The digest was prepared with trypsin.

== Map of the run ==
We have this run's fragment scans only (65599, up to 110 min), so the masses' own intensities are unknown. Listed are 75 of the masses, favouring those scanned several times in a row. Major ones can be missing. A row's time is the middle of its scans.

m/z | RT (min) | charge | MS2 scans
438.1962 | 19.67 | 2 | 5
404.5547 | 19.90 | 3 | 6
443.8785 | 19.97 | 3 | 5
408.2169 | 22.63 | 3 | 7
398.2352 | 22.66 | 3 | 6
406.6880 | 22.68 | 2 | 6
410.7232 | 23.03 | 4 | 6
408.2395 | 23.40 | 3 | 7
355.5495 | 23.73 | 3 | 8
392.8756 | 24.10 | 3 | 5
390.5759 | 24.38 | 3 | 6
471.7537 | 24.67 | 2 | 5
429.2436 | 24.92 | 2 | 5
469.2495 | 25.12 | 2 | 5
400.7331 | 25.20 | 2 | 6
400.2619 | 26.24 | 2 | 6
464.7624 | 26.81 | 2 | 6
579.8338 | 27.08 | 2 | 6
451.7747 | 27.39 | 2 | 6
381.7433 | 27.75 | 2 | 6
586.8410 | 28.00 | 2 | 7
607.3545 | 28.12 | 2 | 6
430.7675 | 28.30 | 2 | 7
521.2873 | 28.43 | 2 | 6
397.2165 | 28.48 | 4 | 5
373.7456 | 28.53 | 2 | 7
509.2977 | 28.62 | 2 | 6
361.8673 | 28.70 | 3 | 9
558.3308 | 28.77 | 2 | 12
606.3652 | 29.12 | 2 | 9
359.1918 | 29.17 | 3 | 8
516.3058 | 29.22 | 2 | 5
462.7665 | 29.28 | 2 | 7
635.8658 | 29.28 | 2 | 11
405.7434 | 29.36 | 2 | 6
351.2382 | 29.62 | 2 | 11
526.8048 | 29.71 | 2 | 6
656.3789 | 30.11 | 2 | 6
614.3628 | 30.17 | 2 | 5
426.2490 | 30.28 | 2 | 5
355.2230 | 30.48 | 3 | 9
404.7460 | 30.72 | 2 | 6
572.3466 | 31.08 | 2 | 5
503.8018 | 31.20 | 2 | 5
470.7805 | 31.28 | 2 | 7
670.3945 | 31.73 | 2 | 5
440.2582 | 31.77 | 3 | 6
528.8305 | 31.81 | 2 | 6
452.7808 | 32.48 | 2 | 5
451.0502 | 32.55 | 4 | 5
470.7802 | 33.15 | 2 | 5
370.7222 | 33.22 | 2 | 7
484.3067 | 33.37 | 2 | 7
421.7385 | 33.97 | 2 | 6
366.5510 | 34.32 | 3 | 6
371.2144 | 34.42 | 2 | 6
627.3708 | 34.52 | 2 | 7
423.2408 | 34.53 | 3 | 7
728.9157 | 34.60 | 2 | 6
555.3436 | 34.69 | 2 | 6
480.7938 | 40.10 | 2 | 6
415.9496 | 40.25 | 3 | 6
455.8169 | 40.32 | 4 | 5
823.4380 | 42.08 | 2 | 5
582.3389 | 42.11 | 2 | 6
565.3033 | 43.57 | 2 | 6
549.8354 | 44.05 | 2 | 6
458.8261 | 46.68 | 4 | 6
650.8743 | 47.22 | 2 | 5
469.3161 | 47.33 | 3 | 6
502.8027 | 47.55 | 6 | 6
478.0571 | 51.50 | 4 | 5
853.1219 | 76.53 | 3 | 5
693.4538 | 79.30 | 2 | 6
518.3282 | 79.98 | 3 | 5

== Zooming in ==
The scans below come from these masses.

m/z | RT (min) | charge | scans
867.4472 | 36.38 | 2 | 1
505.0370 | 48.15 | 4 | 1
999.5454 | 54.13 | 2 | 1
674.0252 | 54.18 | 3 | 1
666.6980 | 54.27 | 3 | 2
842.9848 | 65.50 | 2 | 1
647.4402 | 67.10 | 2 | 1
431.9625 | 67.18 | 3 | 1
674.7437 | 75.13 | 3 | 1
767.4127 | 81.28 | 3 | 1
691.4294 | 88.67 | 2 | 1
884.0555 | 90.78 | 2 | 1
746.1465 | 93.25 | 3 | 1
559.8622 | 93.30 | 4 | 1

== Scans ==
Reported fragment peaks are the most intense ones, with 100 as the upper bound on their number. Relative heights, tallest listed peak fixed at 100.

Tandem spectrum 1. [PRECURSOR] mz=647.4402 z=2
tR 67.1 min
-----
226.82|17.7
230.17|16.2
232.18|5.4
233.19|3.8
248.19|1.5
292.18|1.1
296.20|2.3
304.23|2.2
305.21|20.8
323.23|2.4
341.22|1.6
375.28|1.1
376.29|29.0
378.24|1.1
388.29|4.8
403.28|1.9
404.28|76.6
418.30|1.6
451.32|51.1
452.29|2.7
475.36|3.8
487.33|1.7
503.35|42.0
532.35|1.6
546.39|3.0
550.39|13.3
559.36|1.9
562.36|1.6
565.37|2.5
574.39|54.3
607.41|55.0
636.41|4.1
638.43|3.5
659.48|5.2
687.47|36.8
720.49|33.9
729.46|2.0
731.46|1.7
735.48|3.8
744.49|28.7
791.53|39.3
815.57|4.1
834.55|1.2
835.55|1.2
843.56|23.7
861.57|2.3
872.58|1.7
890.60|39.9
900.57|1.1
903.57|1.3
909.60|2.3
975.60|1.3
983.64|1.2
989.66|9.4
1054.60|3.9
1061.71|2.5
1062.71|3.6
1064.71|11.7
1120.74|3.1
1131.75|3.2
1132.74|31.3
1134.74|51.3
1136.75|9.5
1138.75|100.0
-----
Proposed peptide: (tmtpro)-VVALGVK(tmtpro), 99%
Annotated peaks: {"b1": 404.28, "y3": 607.41, "b3": 574.39, "y1": 451.32, "b2": 503.35, "y6": 890.60, "y5": 791.53, "b4": 687.47, "y4": 720.49, "a1": 376.29, "b5": 744.49, "b6": 843.56, "intact tag": 305.21, "y2": 550.39, "a4": 659.48, "a6": 815.57, "a2": 475.36, "p-18^2+": 638.43, "a3": 546.39, "VALG internal": 341.22}

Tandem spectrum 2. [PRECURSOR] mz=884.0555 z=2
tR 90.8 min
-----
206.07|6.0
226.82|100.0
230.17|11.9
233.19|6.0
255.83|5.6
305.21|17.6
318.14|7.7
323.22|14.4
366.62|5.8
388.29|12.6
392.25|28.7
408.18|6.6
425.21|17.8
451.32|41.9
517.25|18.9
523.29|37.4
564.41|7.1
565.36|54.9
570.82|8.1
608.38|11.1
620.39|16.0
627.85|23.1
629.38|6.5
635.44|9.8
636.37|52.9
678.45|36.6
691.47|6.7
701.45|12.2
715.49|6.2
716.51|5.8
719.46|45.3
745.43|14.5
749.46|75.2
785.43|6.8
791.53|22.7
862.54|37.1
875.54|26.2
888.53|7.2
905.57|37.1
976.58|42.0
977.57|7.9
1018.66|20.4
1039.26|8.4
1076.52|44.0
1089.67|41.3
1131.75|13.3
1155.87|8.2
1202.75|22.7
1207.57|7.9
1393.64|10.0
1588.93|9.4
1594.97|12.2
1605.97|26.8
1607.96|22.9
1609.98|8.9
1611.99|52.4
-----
Proposed peptide: (tmtpro)-SMLLLNLINK(tmtpro), 85%; (tmtpro)-SMLLLNLLNK(tmtpro), 10%
I/L variants: identical fragment masses.
Annotated peaks under the best match: {"b4": 749.46, "y2": 565.36, "b3": 636.37, "b6": 976.58, "y1": 451.32, "b7": 1089.67, "b2": 523.29, "y5": 905.57, "b5": 862.54, "y3": 678.45, "b1": 392.25, "p-17^2+": 875.54, "y4": 791.53, "b8": 1202.75, "y6": 1018.66, "intact tag": 305.21, "y7": 1131.75, "a3": 608.38}

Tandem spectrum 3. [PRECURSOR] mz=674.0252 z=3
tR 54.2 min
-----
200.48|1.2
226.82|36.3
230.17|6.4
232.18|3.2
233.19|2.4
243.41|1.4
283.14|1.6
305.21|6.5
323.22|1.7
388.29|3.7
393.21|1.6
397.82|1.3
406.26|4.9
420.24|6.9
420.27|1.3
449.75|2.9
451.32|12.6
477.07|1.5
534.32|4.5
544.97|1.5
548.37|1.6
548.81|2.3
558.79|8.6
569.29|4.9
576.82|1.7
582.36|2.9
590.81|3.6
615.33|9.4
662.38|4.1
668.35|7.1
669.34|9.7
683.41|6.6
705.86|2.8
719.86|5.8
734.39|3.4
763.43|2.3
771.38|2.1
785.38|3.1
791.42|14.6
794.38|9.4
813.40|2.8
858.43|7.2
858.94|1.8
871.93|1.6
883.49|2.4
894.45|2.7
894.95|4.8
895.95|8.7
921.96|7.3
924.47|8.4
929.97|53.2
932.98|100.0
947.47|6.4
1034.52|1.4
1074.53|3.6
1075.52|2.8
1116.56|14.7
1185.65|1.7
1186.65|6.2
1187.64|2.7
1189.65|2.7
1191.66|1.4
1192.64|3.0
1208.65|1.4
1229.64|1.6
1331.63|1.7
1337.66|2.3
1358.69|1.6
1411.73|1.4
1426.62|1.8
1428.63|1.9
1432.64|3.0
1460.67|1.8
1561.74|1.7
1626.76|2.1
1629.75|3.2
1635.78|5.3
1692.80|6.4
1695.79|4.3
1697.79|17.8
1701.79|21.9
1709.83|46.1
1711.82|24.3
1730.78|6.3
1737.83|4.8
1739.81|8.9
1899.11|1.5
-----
Proposed peptide: (tmtpro)-TQQEIPNAETMK(tmtpro) with a sodium ion in place of a proton (+21.982 Da) (unlocalised), 90%
Annotated peaks: {"y7": 1116.56, "b4": 791.42, "y1": 451.32, "y8^2+": 615.33, "y7^2+": 558.79, "p-17^3+": 668.35, "y3": 683.41, "intact tag": 305.21, "b1": 406.26, "b2": 534.32, "b3": 662.38, "y2": 582.36, "b9": 1337.66, "a4": 763.43, "y9": 1358.69, "y8": 1229.64}

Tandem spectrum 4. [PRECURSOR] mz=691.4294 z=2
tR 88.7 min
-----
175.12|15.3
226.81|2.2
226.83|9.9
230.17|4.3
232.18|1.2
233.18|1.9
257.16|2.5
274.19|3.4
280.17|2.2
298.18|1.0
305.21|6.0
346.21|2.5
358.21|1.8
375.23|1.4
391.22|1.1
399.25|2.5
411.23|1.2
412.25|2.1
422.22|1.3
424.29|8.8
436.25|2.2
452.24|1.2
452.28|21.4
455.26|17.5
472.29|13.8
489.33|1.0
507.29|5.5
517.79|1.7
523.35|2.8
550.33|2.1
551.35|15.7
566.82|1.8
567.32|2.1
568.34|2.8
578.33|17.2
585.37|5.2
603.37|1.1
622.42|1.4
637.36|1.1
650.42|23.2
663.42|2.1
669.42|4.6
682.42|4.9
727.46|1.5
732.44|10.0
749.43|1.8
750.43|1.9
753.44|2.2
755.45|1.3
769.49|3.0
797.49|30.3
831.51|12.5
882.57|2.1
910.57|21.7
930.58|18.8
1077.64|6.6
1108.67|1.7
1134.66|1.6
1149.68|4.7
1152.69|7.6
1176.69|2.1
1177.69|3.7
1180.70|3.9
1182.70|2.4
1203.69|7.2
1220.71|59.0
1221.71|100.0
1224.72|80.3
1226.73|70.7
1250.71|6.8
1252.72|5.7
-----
Proposed peptide: (tmtpro)-FVVFLPTVR, 99%
Annotated peaks: {"b4": 797.49, "b3": 650.42, "b5": 910.57, "b1": 452.28, "y8": 930.58, "y4-17": 455.26, "b2": 551.35, "y1": 175.12, "y4": 472.29, "y7": 831.51, "y6": 732.44, "a1": 424.29, "intact tag": 305.21, "y5": 585.37, "p-18^2+": 682.42, "y2": 274.19, "a4": 769.49, "a2": 523.35, "y5-17": 568.34, "y2-17": 257.16, "VVF internal": 346.21, "PTV-18 internal": 280.17, "a5": 882.57, "y3-17": 358.21, "b7": 1108.67, "y3": 375.23, "a3": 622.42, "PTV internal": 298.18}

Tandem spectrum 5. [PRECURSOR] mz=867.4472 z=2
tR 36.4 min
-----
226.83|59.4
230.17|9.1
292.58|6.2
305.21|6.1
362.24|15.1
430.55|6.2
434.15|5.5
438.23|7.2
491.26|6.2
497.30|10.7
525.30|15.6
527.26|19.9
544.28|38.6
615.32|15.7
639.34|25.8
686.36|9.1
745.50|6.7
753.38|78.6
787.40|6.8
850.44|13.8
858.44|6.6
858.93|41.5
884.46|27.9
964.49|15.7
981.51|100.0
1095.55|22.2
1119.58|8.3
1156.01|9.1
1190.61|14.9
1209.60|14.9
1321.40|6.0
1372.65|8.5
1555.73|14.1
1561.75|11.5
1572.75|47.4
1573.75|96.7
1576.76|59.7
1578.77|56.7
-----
Proposed peptide: none found

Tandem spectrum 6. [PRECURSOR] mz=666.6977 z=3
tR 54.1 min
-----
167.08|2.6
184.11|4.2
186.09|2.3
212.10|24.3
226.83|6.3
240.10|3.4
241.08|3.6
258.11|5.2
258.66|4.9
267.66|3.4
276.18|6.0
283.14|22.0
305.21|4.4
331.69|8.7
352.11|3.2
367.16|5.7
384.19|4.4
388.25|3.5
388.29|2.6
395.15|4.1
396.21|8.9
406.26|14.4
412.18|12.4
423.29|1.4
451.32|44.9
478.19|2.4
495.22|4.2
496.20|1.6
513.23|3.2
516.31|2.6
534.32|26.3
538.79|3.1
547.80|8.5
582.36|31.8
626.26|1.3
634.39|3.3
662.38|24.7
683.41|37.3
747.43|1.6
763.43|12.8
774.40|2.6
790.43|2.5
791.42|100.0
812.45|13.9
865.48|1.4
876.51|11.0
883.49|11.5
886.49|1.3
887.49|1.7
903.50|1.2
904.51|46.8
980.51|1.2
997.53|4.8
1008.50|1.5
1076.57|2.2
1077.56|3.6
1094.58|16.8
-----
Relative to scan 3, the neutral mass is about 21.98 Da lighter. Shared peaks include that scan's b1, b2, b3, b4, y1, y2 and y3. Moved by the same mass, divided by the ion's charge: that scan's y7 to 1094.58, y7^2+ to 547.80.
Proposed peptide: (tmtpro)-TQQEIPNAETMK(tmtpro), 99%
Annotated peaks: {"b4": 791.42, "b5": 904.51, "y1": 451.32, "y3": 683.41, "y2": 582.36, "b2": 534.32, "b3": 662.38, "PN internal": 212.10, "PNA internal": 283.14, "y7": 1094.58, "b1": 406.26, "y4": 812.45, "a4": 763.43, "PNAE internal": 412.18, "y5": 883.49, "a5": 876.51, "y7^2+": 547.80, "QE internal": 258.11, "y6": 997.53, "intact tag": 305.21, "PN-28 internal": 184.11, "y7-17": 1077.56, "QE-18 internal": 240.10, "a3": 634.39, "PNAET internal": 513.23, "y7-18^2+": 538.79, "b4-17": 774.40, "b2-18": 516.31, "NA internal": 186.09, "y7-18": 1076.57, "b5-17": 887.49, "y5-18": 865.48, "b5-18": 886.49, "y6-17": 980.51}

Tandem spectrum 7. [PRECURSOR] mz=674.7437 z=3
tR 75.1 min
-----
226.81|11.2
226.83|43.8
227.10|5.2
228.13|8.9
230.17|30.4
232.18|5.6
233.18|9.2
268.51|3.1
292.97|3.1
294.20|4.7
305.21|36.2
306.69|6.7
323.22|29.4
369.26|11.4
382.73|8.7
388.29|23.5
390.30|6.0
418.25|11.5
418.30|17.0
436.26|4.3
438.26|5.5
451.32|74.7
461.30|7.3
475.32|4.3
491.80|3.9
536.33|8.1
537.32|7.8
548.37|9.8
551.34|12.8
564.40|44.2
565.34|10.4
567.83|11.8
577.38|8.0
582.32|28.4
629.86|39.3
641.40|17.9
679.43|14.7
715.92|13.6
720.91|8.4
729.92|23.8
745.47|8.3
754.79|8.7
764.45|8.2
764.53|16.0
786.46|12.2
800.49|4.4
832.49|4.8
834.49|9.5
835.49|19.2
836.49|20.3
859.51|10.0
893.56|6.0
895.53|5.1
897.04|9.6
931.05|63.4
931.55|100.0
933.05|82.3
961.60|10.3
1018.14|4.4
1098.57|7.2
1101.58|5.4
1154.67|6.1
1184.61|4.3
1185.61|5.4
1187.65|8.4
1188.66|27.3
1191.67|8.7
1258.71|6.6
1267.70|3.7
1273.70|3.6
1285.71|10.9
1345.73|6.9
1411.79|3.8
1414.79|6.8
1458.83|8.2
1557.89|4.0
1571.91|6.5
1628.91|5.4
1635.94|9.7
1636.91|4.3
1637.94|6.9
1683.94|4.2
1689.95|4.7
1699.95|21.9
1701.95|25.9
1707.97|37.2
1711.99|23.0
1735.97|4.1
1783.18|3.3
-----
Proposed peptide: (tmtpro)-K(tmtpro)MGGFESILK(tmtpro), 99%
Annotated peaks: {"y1": 451.32, "y2": 564.40, "b6^2+": 629.86, "intact tag": 305.21, "b8^2+": 729.92, "y4": 764.53, "b9^2+": 786.46, "b1^2+": 369.26, "y9": 1285.71, "b5^2+": 565.34, "b8-18^2+": 720.91, "b8": 1458.83, "b7": 1345.73, "b6": 1258.71, "b9": 1571.91, "y8": 1154.67, "y5": 893.56, "b4^2+": 491.80, "y9-18": 1267.70}

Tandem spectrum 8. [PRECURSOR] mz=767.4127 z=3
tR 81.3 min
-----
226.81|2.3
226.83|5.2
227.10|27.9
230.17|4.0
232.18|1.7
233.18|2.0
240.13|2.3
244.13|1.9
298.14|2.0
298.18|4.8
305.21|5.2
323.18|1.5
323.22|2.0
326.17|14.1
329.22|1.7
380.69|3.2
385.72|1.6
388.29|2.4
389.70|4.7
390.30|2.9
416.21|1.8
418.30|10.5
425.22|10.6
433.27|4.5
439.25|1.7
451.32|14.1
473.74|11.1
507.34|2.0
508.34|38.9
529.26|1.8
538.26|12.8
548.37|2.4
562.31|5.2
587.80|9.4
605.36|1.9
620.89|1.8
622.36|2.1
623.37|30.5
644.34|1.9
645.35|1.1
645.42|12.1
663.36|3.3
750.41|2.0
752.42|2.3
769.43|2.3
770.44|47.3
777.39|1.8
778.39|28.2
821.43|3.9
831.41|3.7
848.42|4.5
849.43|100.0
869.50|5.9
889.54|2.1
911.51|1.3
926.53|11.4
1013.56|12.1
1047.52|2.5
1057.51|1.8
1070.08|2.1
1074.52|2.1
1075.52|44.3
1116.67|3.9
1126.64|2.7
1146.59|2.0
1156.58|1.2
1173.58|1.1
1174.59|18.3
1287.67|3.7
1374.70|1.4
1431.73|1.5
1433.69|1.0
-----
Proposed peptide: (tmtpro)-QETDAPEVLSGVFDGK(tmtpro), 99%
Annotated peaks: {"b5": 849.43, "y4": 770.44, "b7": 1075.52, "y2": 508.34, "y3": 623.37, "b4": 778.39, "PE internal": 227.10, "b8": 1174.59, "y1": 451.32, "PEV internal": 326.17, "y7": 1013.56, "y6": 926.53, "y5": 869.50, "b2": 562.31, "intact tag": 305.21, "b1": 433.27, "a5": 821.43, "b9": 1287.67, "b5-18": 831.41, "b3": 663.36, "y8": 1126.64, "y4-18": 752.42, "a8": 1146.59, "y3-18": 605.36, "SGV internal": 244.13, "b7-18": 1057.51, "PEVL internal": 439.25, "y4^2+": 385.72, "b11": 1431.73, "b10": 1374.70, "b8-18": 1156.58, "b3-18": 645.35}

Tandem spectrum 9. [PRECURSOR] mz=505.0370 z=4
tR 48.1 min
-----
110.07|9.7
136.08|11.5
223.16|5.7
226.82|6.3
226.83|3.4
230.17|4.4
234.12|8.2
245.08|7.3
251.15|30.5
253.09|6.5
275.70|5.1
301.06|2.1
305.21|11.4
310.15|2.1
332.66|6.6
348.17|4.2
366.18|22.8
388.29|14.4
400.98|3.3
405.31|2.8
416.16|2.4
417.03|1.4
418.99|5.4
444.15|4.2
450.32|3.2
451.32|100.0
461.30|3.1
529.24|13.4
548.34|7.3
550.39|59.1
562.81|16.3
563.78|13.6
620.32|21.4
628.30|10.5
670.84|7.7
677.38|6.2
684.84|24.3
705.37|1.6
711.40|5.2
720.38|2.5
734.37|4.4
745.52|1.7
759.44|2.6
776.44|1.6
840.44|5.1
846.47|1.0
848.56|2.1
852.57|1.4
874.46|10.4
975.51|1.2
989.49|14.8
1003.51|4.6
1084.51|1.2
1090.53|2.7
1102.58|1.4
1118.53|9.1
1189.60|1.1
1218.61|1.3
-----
Proposed peptide: LHDYYK(tmtpro)DEVVK(tmtpro), 99%
Annotated peaks: {"y1": 451.32, "y2": 550.39, "b2": 251.15, "b8^2+": 684.84, "b3": 366.18, "b7^2+": 620.32, "b6^2+": 562.81, "b4": 529.24, "immonium Y": 136.08, "intact tag": 305.21, "DYYK(tmtpro) internal": 874.46, "immonium H": 110.07, "DE internal": 245.08, "K(tmtpro)D internal": 548.34, "HD internal": 253.09, "K(tmtpro)DE internal": 677.38, "a2": 223.16, "YK(tmtpro)D internal": 711.40, "YK(tmtpro)DE internal": 840.44, "y2^2+": 275.70, "b9^2+": 734.37, "b3-18": 348.17, "YYK(tmtpro) internal": 759.44, "HDY internal": 416.16, "K(tmtpro)DEV internal": 776.44}

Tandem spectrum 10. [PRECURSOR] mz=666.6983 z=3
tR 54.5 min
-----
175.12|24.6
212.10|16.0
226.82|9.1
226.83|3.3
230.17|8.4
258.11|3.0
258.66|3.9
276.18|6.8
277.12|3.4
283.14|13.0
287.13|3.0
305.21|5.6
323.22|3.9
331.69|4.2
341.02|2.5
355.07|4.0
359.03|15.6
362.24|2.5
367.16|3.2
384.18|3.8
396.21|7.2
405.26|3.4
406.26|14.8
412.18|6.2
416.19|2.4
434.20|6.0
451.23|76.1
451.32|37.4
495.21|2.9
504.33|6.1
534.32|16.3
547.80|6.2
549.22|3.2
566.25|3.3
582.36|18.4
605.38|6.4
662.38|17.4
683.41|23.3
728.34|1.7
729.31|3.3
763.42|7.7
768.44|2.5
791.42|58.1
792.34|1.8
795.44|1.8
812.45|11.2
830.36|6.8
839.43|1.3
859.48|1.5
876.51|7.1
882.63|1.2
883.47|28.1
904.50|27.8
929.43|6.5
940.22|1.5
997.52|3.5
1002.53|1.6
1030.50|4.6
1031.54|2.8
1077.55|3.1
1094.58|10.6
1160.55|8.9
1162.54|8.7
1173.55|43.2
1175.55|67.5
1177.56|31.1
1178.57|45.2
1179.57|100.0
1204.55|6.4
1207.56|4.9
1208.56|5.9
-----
The same precursor as scan 6 and at about the same time. Recurring here: scan 6's b5, y1, y2, y3, y4, y6, y7 and y7^2+.
Proposed peptide: (tmtpro)-TQQEIPNAETMK(tmtpro), 99%
Annotated peaks: {"b4": 791.42, "y1": 451.32, "b5": 904.50, "y3": 683.41, "y2": 582.36, "b3": 662.38, "b2": 534.32, "b1": 406.26, "PNA internal": 283.14, "y4": 812.45, "y7": 1094.58, "a4": 763.42, "a5": 876.51, "y7^2+": 547.80, "PNAE internal": 412.18, "intact tag": 305.21, "y6": 997.52, "y7-17": 1077.55}

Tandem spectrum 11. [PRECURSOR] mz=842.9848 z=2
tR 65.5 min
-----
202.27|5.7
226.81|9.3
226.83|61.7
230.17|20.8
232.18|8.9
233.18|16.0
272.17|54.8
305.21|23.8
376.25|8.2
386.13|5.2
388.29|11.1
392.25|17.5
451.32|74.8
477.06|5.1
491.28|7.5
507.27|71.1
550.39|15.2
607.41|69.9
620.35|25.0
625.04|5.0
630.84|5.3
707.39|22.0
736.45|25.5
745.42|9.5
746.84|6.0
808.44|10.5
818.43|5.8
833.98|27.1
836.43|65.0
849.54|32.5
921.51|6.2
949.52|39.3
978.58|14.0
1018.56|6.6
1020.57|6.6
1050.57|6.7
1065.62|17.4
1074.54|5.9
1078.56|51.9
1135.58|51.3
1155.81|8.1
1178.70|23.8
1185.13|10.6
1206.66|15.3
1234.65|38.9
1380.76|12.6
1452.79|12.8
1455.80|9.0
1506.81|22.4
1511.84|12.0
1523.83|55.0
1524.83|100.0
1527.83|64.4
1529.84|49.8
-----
Proposed peptide: (tmtpro)-SDLSELEGVK(tmtpro), 99%
Annotated peaks: {"y1": 451.32, "b2": 507.27, "y3": 607.41, "b5": 836.43, "b7": 1078.56, "b8": 1135.58, "b6": 949.52, "b9": 1234.65, "y5": 849.54, "p-18^2+": 833.98, "y4": 736.45, "b3": 620.35, "intact tag": 305.21, "y8": 1178.70, "b4": 707.39, "b1": 392.25, "y7": 1065.62, "a9": 1206.66, "y2": 550.39, "y6": 978.58, "a5": 808.44, "a7": 1050.57, "b5-18": 818.43}

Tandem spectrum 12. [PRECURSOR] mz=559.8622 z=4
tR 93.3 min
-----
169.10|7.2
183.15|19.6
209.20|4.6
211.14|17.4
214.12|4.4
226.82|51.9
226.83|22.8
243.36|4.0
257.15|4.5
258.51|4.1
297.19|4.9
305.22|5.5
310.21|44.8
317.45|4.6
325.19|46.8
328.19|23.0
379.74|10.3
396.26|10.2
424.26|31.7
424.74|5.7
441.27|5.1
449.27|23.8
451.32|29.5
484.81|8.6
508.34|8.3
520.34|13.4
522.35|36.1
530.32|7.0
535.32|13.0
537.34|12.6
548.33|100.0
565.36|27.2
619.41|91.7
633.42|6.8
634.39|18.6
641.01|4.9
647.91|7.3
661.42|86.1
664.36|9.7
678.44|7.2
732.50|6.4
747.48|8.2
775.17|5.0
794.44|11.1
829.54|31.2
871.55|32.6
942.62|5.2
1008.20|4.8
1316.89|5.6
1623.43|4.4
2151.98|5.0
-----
Proposed peptide: (tmtpro)-GSVIPLPLNIVPLPAK(tmtpro), 55%; (tmtpro)-GSVIPLPLNVIPLPAK(tmtpro), 30%
The evidence is split between these peptides.
Annotated peaks under the best match: {"b3": 548.33, "y3": 619.41, "b4": 661.42, "PLN internal": 325.19, "y3^2+": 310.21, "y2": 522.35, "b6": 871.55, "NIVP internal": 424.26, "y5": 829.54, "y1": 451.32, "b2": 449.27, "IP-28 internal": 183.15, "PLNIVP internal": 634.39, "IP internal": 211.14, "a3": 520.34, "PLPLN internal": 535.32, "PLNIV internal": 537.34, "PA internal": 169.10, "b3-18": 530.32, "a4": 633.42, "intact tag": 305.22}

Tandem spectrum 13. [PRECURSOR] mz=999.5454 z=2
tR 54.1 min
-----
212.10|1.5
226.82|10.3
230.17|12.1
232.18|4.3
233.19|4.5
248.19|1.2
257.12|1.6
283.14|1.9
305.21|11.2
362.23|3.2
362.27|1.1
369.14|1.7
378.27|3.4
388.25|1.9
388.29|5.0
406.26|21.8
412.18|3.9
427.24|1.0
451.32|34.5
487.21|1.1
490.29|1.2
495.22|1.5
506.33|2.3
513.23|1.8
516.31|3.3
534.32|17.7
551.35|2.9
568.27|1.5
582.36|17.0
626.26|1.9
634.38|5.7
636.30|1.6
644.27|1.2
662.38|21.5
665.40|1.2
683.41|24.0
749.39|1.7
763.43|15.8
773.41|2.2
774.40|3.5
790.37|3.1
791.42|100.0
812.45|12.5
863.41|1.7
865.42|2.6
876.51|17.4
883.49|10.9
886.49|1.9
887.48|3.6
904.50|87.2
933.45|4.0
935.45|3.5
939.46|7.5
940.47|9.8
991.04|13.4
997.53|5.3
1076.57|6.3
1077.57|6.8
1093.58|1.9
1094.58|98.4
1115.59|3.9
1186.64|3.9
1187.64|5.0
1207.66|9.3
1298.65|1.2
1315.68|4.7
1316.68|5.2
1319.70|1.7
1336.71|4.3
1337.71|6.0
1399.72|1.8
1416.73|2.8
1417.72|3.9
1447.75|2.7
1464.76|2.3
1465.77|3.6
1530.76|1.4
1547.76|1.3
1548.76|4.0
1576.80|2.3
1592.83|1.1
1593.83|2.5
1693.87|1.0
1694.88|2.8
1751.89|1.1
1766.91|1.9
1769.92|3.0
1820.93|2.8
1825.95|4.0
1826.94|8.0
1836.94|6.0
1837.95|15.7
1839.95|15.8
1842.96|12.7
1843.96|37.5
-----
The same neutral mass as scan 10, in a different charge state and at about the same time. Recurring here: scan 10's b4, b5, y1, y2, y3, y4, y6 and y7.
Proposed peptide: (tmtpro)-TQQEIPNAETMK(tmtpro), 99%
Annotated peaks: {"b4": 791.42, "y7": 1094.58, "b5": 904.50, "y1": 451.32, "y3": 683.41, "b1": 406.26, "b3": 662.38, "b2": 534.32, "a5": 876.51, "y2": 582.36, "a4": 763.43, "p-17^2+": 991.04, "y4": 812.45, "intact tag": 305.21, "y5": 883.49, "y8": 1207.66, "y7-18 isotope": 1077.57, "y7-18": 1076.57, "y9 isotope": 1337.71, "a3": 634.38, "y6": 997.53, "b9 isotope": 1316.68, "b8 isotope": 1187.64, "b9": 1315.68, "y9": 1336.71, "b7": 1115.59, "b8": 1186.64, "PNAE internal": 412.18, "b10 isotope": 1417.72, "y10 isotope": 1465.77, "b5-17": 887.48, "b4-17": 774.40, "a1": 378.27, "b2-18": 516.31, "b10": 1416.73, "y10-17": 1447.75, "y10": 1464.76, "a2": 506.33, "b4-18": 773.41, "PNA internal": 283.14, "b5-18": 886.49, "PNAET internal": 513.23, "QQ internal": 257.12, "PN internal": 212.10, "b11": 1547.76, "PNAETM internal": 644.27, "y3-18": 665.40, "b9-17": 1298.65, "y11": 1592.83}

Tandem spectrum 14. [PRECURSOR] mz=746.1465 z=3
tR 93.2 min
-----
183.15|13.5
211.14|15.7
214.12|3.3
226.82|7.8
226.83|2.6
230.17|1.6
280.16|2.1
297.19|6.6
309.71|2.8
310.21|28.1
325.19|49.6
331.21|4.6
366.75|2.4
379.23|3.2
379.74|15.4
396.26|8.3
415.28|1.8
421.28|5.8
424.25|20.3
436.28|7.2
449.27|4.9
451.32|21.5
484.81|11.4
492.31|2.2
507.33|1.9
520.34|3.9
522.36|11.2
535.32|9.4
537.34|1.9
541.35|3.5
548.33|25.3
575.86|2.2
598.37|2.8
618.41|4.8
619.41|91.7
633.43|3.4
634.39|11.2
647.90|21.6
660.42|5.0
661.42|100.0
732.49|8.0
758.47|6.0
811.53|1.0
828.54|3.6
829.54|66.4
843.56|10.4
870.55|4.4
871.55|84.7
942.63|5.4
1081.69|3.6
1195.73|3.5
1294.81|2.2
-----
Proposed peptide: (tmtpro)-GSVIPLPLNVIPLPAK(tmtpro), 99%
Annotated peaks: {"b4": 661.42, "y3": 619.41, "b6": 871.55, "y5": 829.54, "PLN internal": 325.19, "y3^2+": 310.21, "b3": 548.33, "y1": 451.32, "PLNV internal": 424.25, "IP internal": 211.14, "IP-28 internal": 183.15, "PLPLNV internal": 634.39, "y2": 522.36, "a6": 843.56, "PLPLN internal": 535.32, "y4": 732.49, "b5": 758.47, "IPLP internal": 421.28, "y6": 942.63, "b2": 449.27, "a3": 520.34, "b8": 1081.69, "b9": 1195.73, "a4": 633.43, "NV internal": 214.12, "PLPA internal": 379.23, "y4^2+": 366.75, "b10": 1294.81, "PLNVI internal": 537.34, "y5^2+": 415.28}

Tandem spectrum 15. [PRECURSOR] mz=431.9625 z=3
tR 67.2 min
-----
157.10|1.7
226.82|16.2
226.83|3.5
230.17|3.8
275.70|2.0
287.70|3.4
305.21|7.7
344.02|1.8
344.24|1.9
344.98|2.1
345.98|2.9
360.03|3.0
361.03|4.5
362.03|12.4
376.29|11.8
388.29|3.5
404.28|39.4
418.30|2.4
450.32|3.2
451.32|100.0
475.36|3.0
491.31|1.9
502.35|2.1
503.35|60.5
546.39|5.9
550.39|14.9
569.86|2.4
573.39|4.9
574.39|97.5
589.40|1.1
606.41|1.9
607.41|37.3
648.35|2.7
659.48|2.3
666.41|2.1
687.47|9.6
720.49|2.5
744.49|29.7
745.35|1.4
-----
Same neutral mass as scan 1, at another charge and at about the same time. The peaks in common include scan 1's b2, b3, b4, b5, y1, y2, y3 and y4.
Proposed peptide: (tmtpro)-VVALGVK(tmtpro), 99%
Annotated peaks: {"y1": 451.32, "b3": 574.39, "b2": 503.35, "b1": 404.28, "y3": 607.41, "b5": 744.49, "y2": 550.39, "a1": 376.29, "b4": 687.47, "intact tag": 305.21, "a3": 546.39, "a2": 475.36, "y4": 720.49, "a4": 659.48, "y2^2+": 275.70, "GV internal": 157.10, "y3-18": 589.40}

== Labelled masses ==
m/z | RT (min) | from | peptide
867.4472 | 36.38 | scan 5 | unassigned
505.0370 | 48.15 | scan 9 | LHDYYK(tmtpro)DEVVK(tmtpro)
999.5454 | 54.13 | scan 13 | (tmtpro)-TQQEIPNAETMK(tmtpro)
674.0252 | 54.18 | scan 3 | (tmtpro)-TQQEIPNAETMK(tmtpro) with a sodium ion in place of a proton (+21.982 Da); the site is not settled
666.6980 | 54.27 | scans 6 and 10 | (tmtpro)-TQQEIPNAETMK(tmtpro)
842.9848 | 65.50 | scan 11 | (tmtpro)-SDLSELEGVK(tmtpro)
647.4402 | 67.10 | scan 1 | (tmtpro)-VVALGVK(tmtpro)
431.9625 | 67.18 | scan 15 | (tmtpro)-VVALGVK(tmtpro)
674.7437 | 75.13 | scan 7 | (tmtpro)-K(tmtpro)MGGFESILK(tmtpro)
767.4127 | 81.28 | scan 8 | (tmtpro)-QETDAPEVLSGVFDGK(tmtpro)
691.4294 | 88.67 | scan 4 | (tmtpro)-FVVFLPTVR
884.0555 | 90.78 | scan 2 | (tmtpro)-SMLLLNLINK(tmtpro)
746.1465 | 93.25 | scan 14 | (tmtpro)-GSVIPLPLNVIPLPAK(tmtpro)
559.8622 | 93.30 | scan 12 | (tmtpro)-GSVIPLPLNIVPLPAK(tmtpro) (uncertain)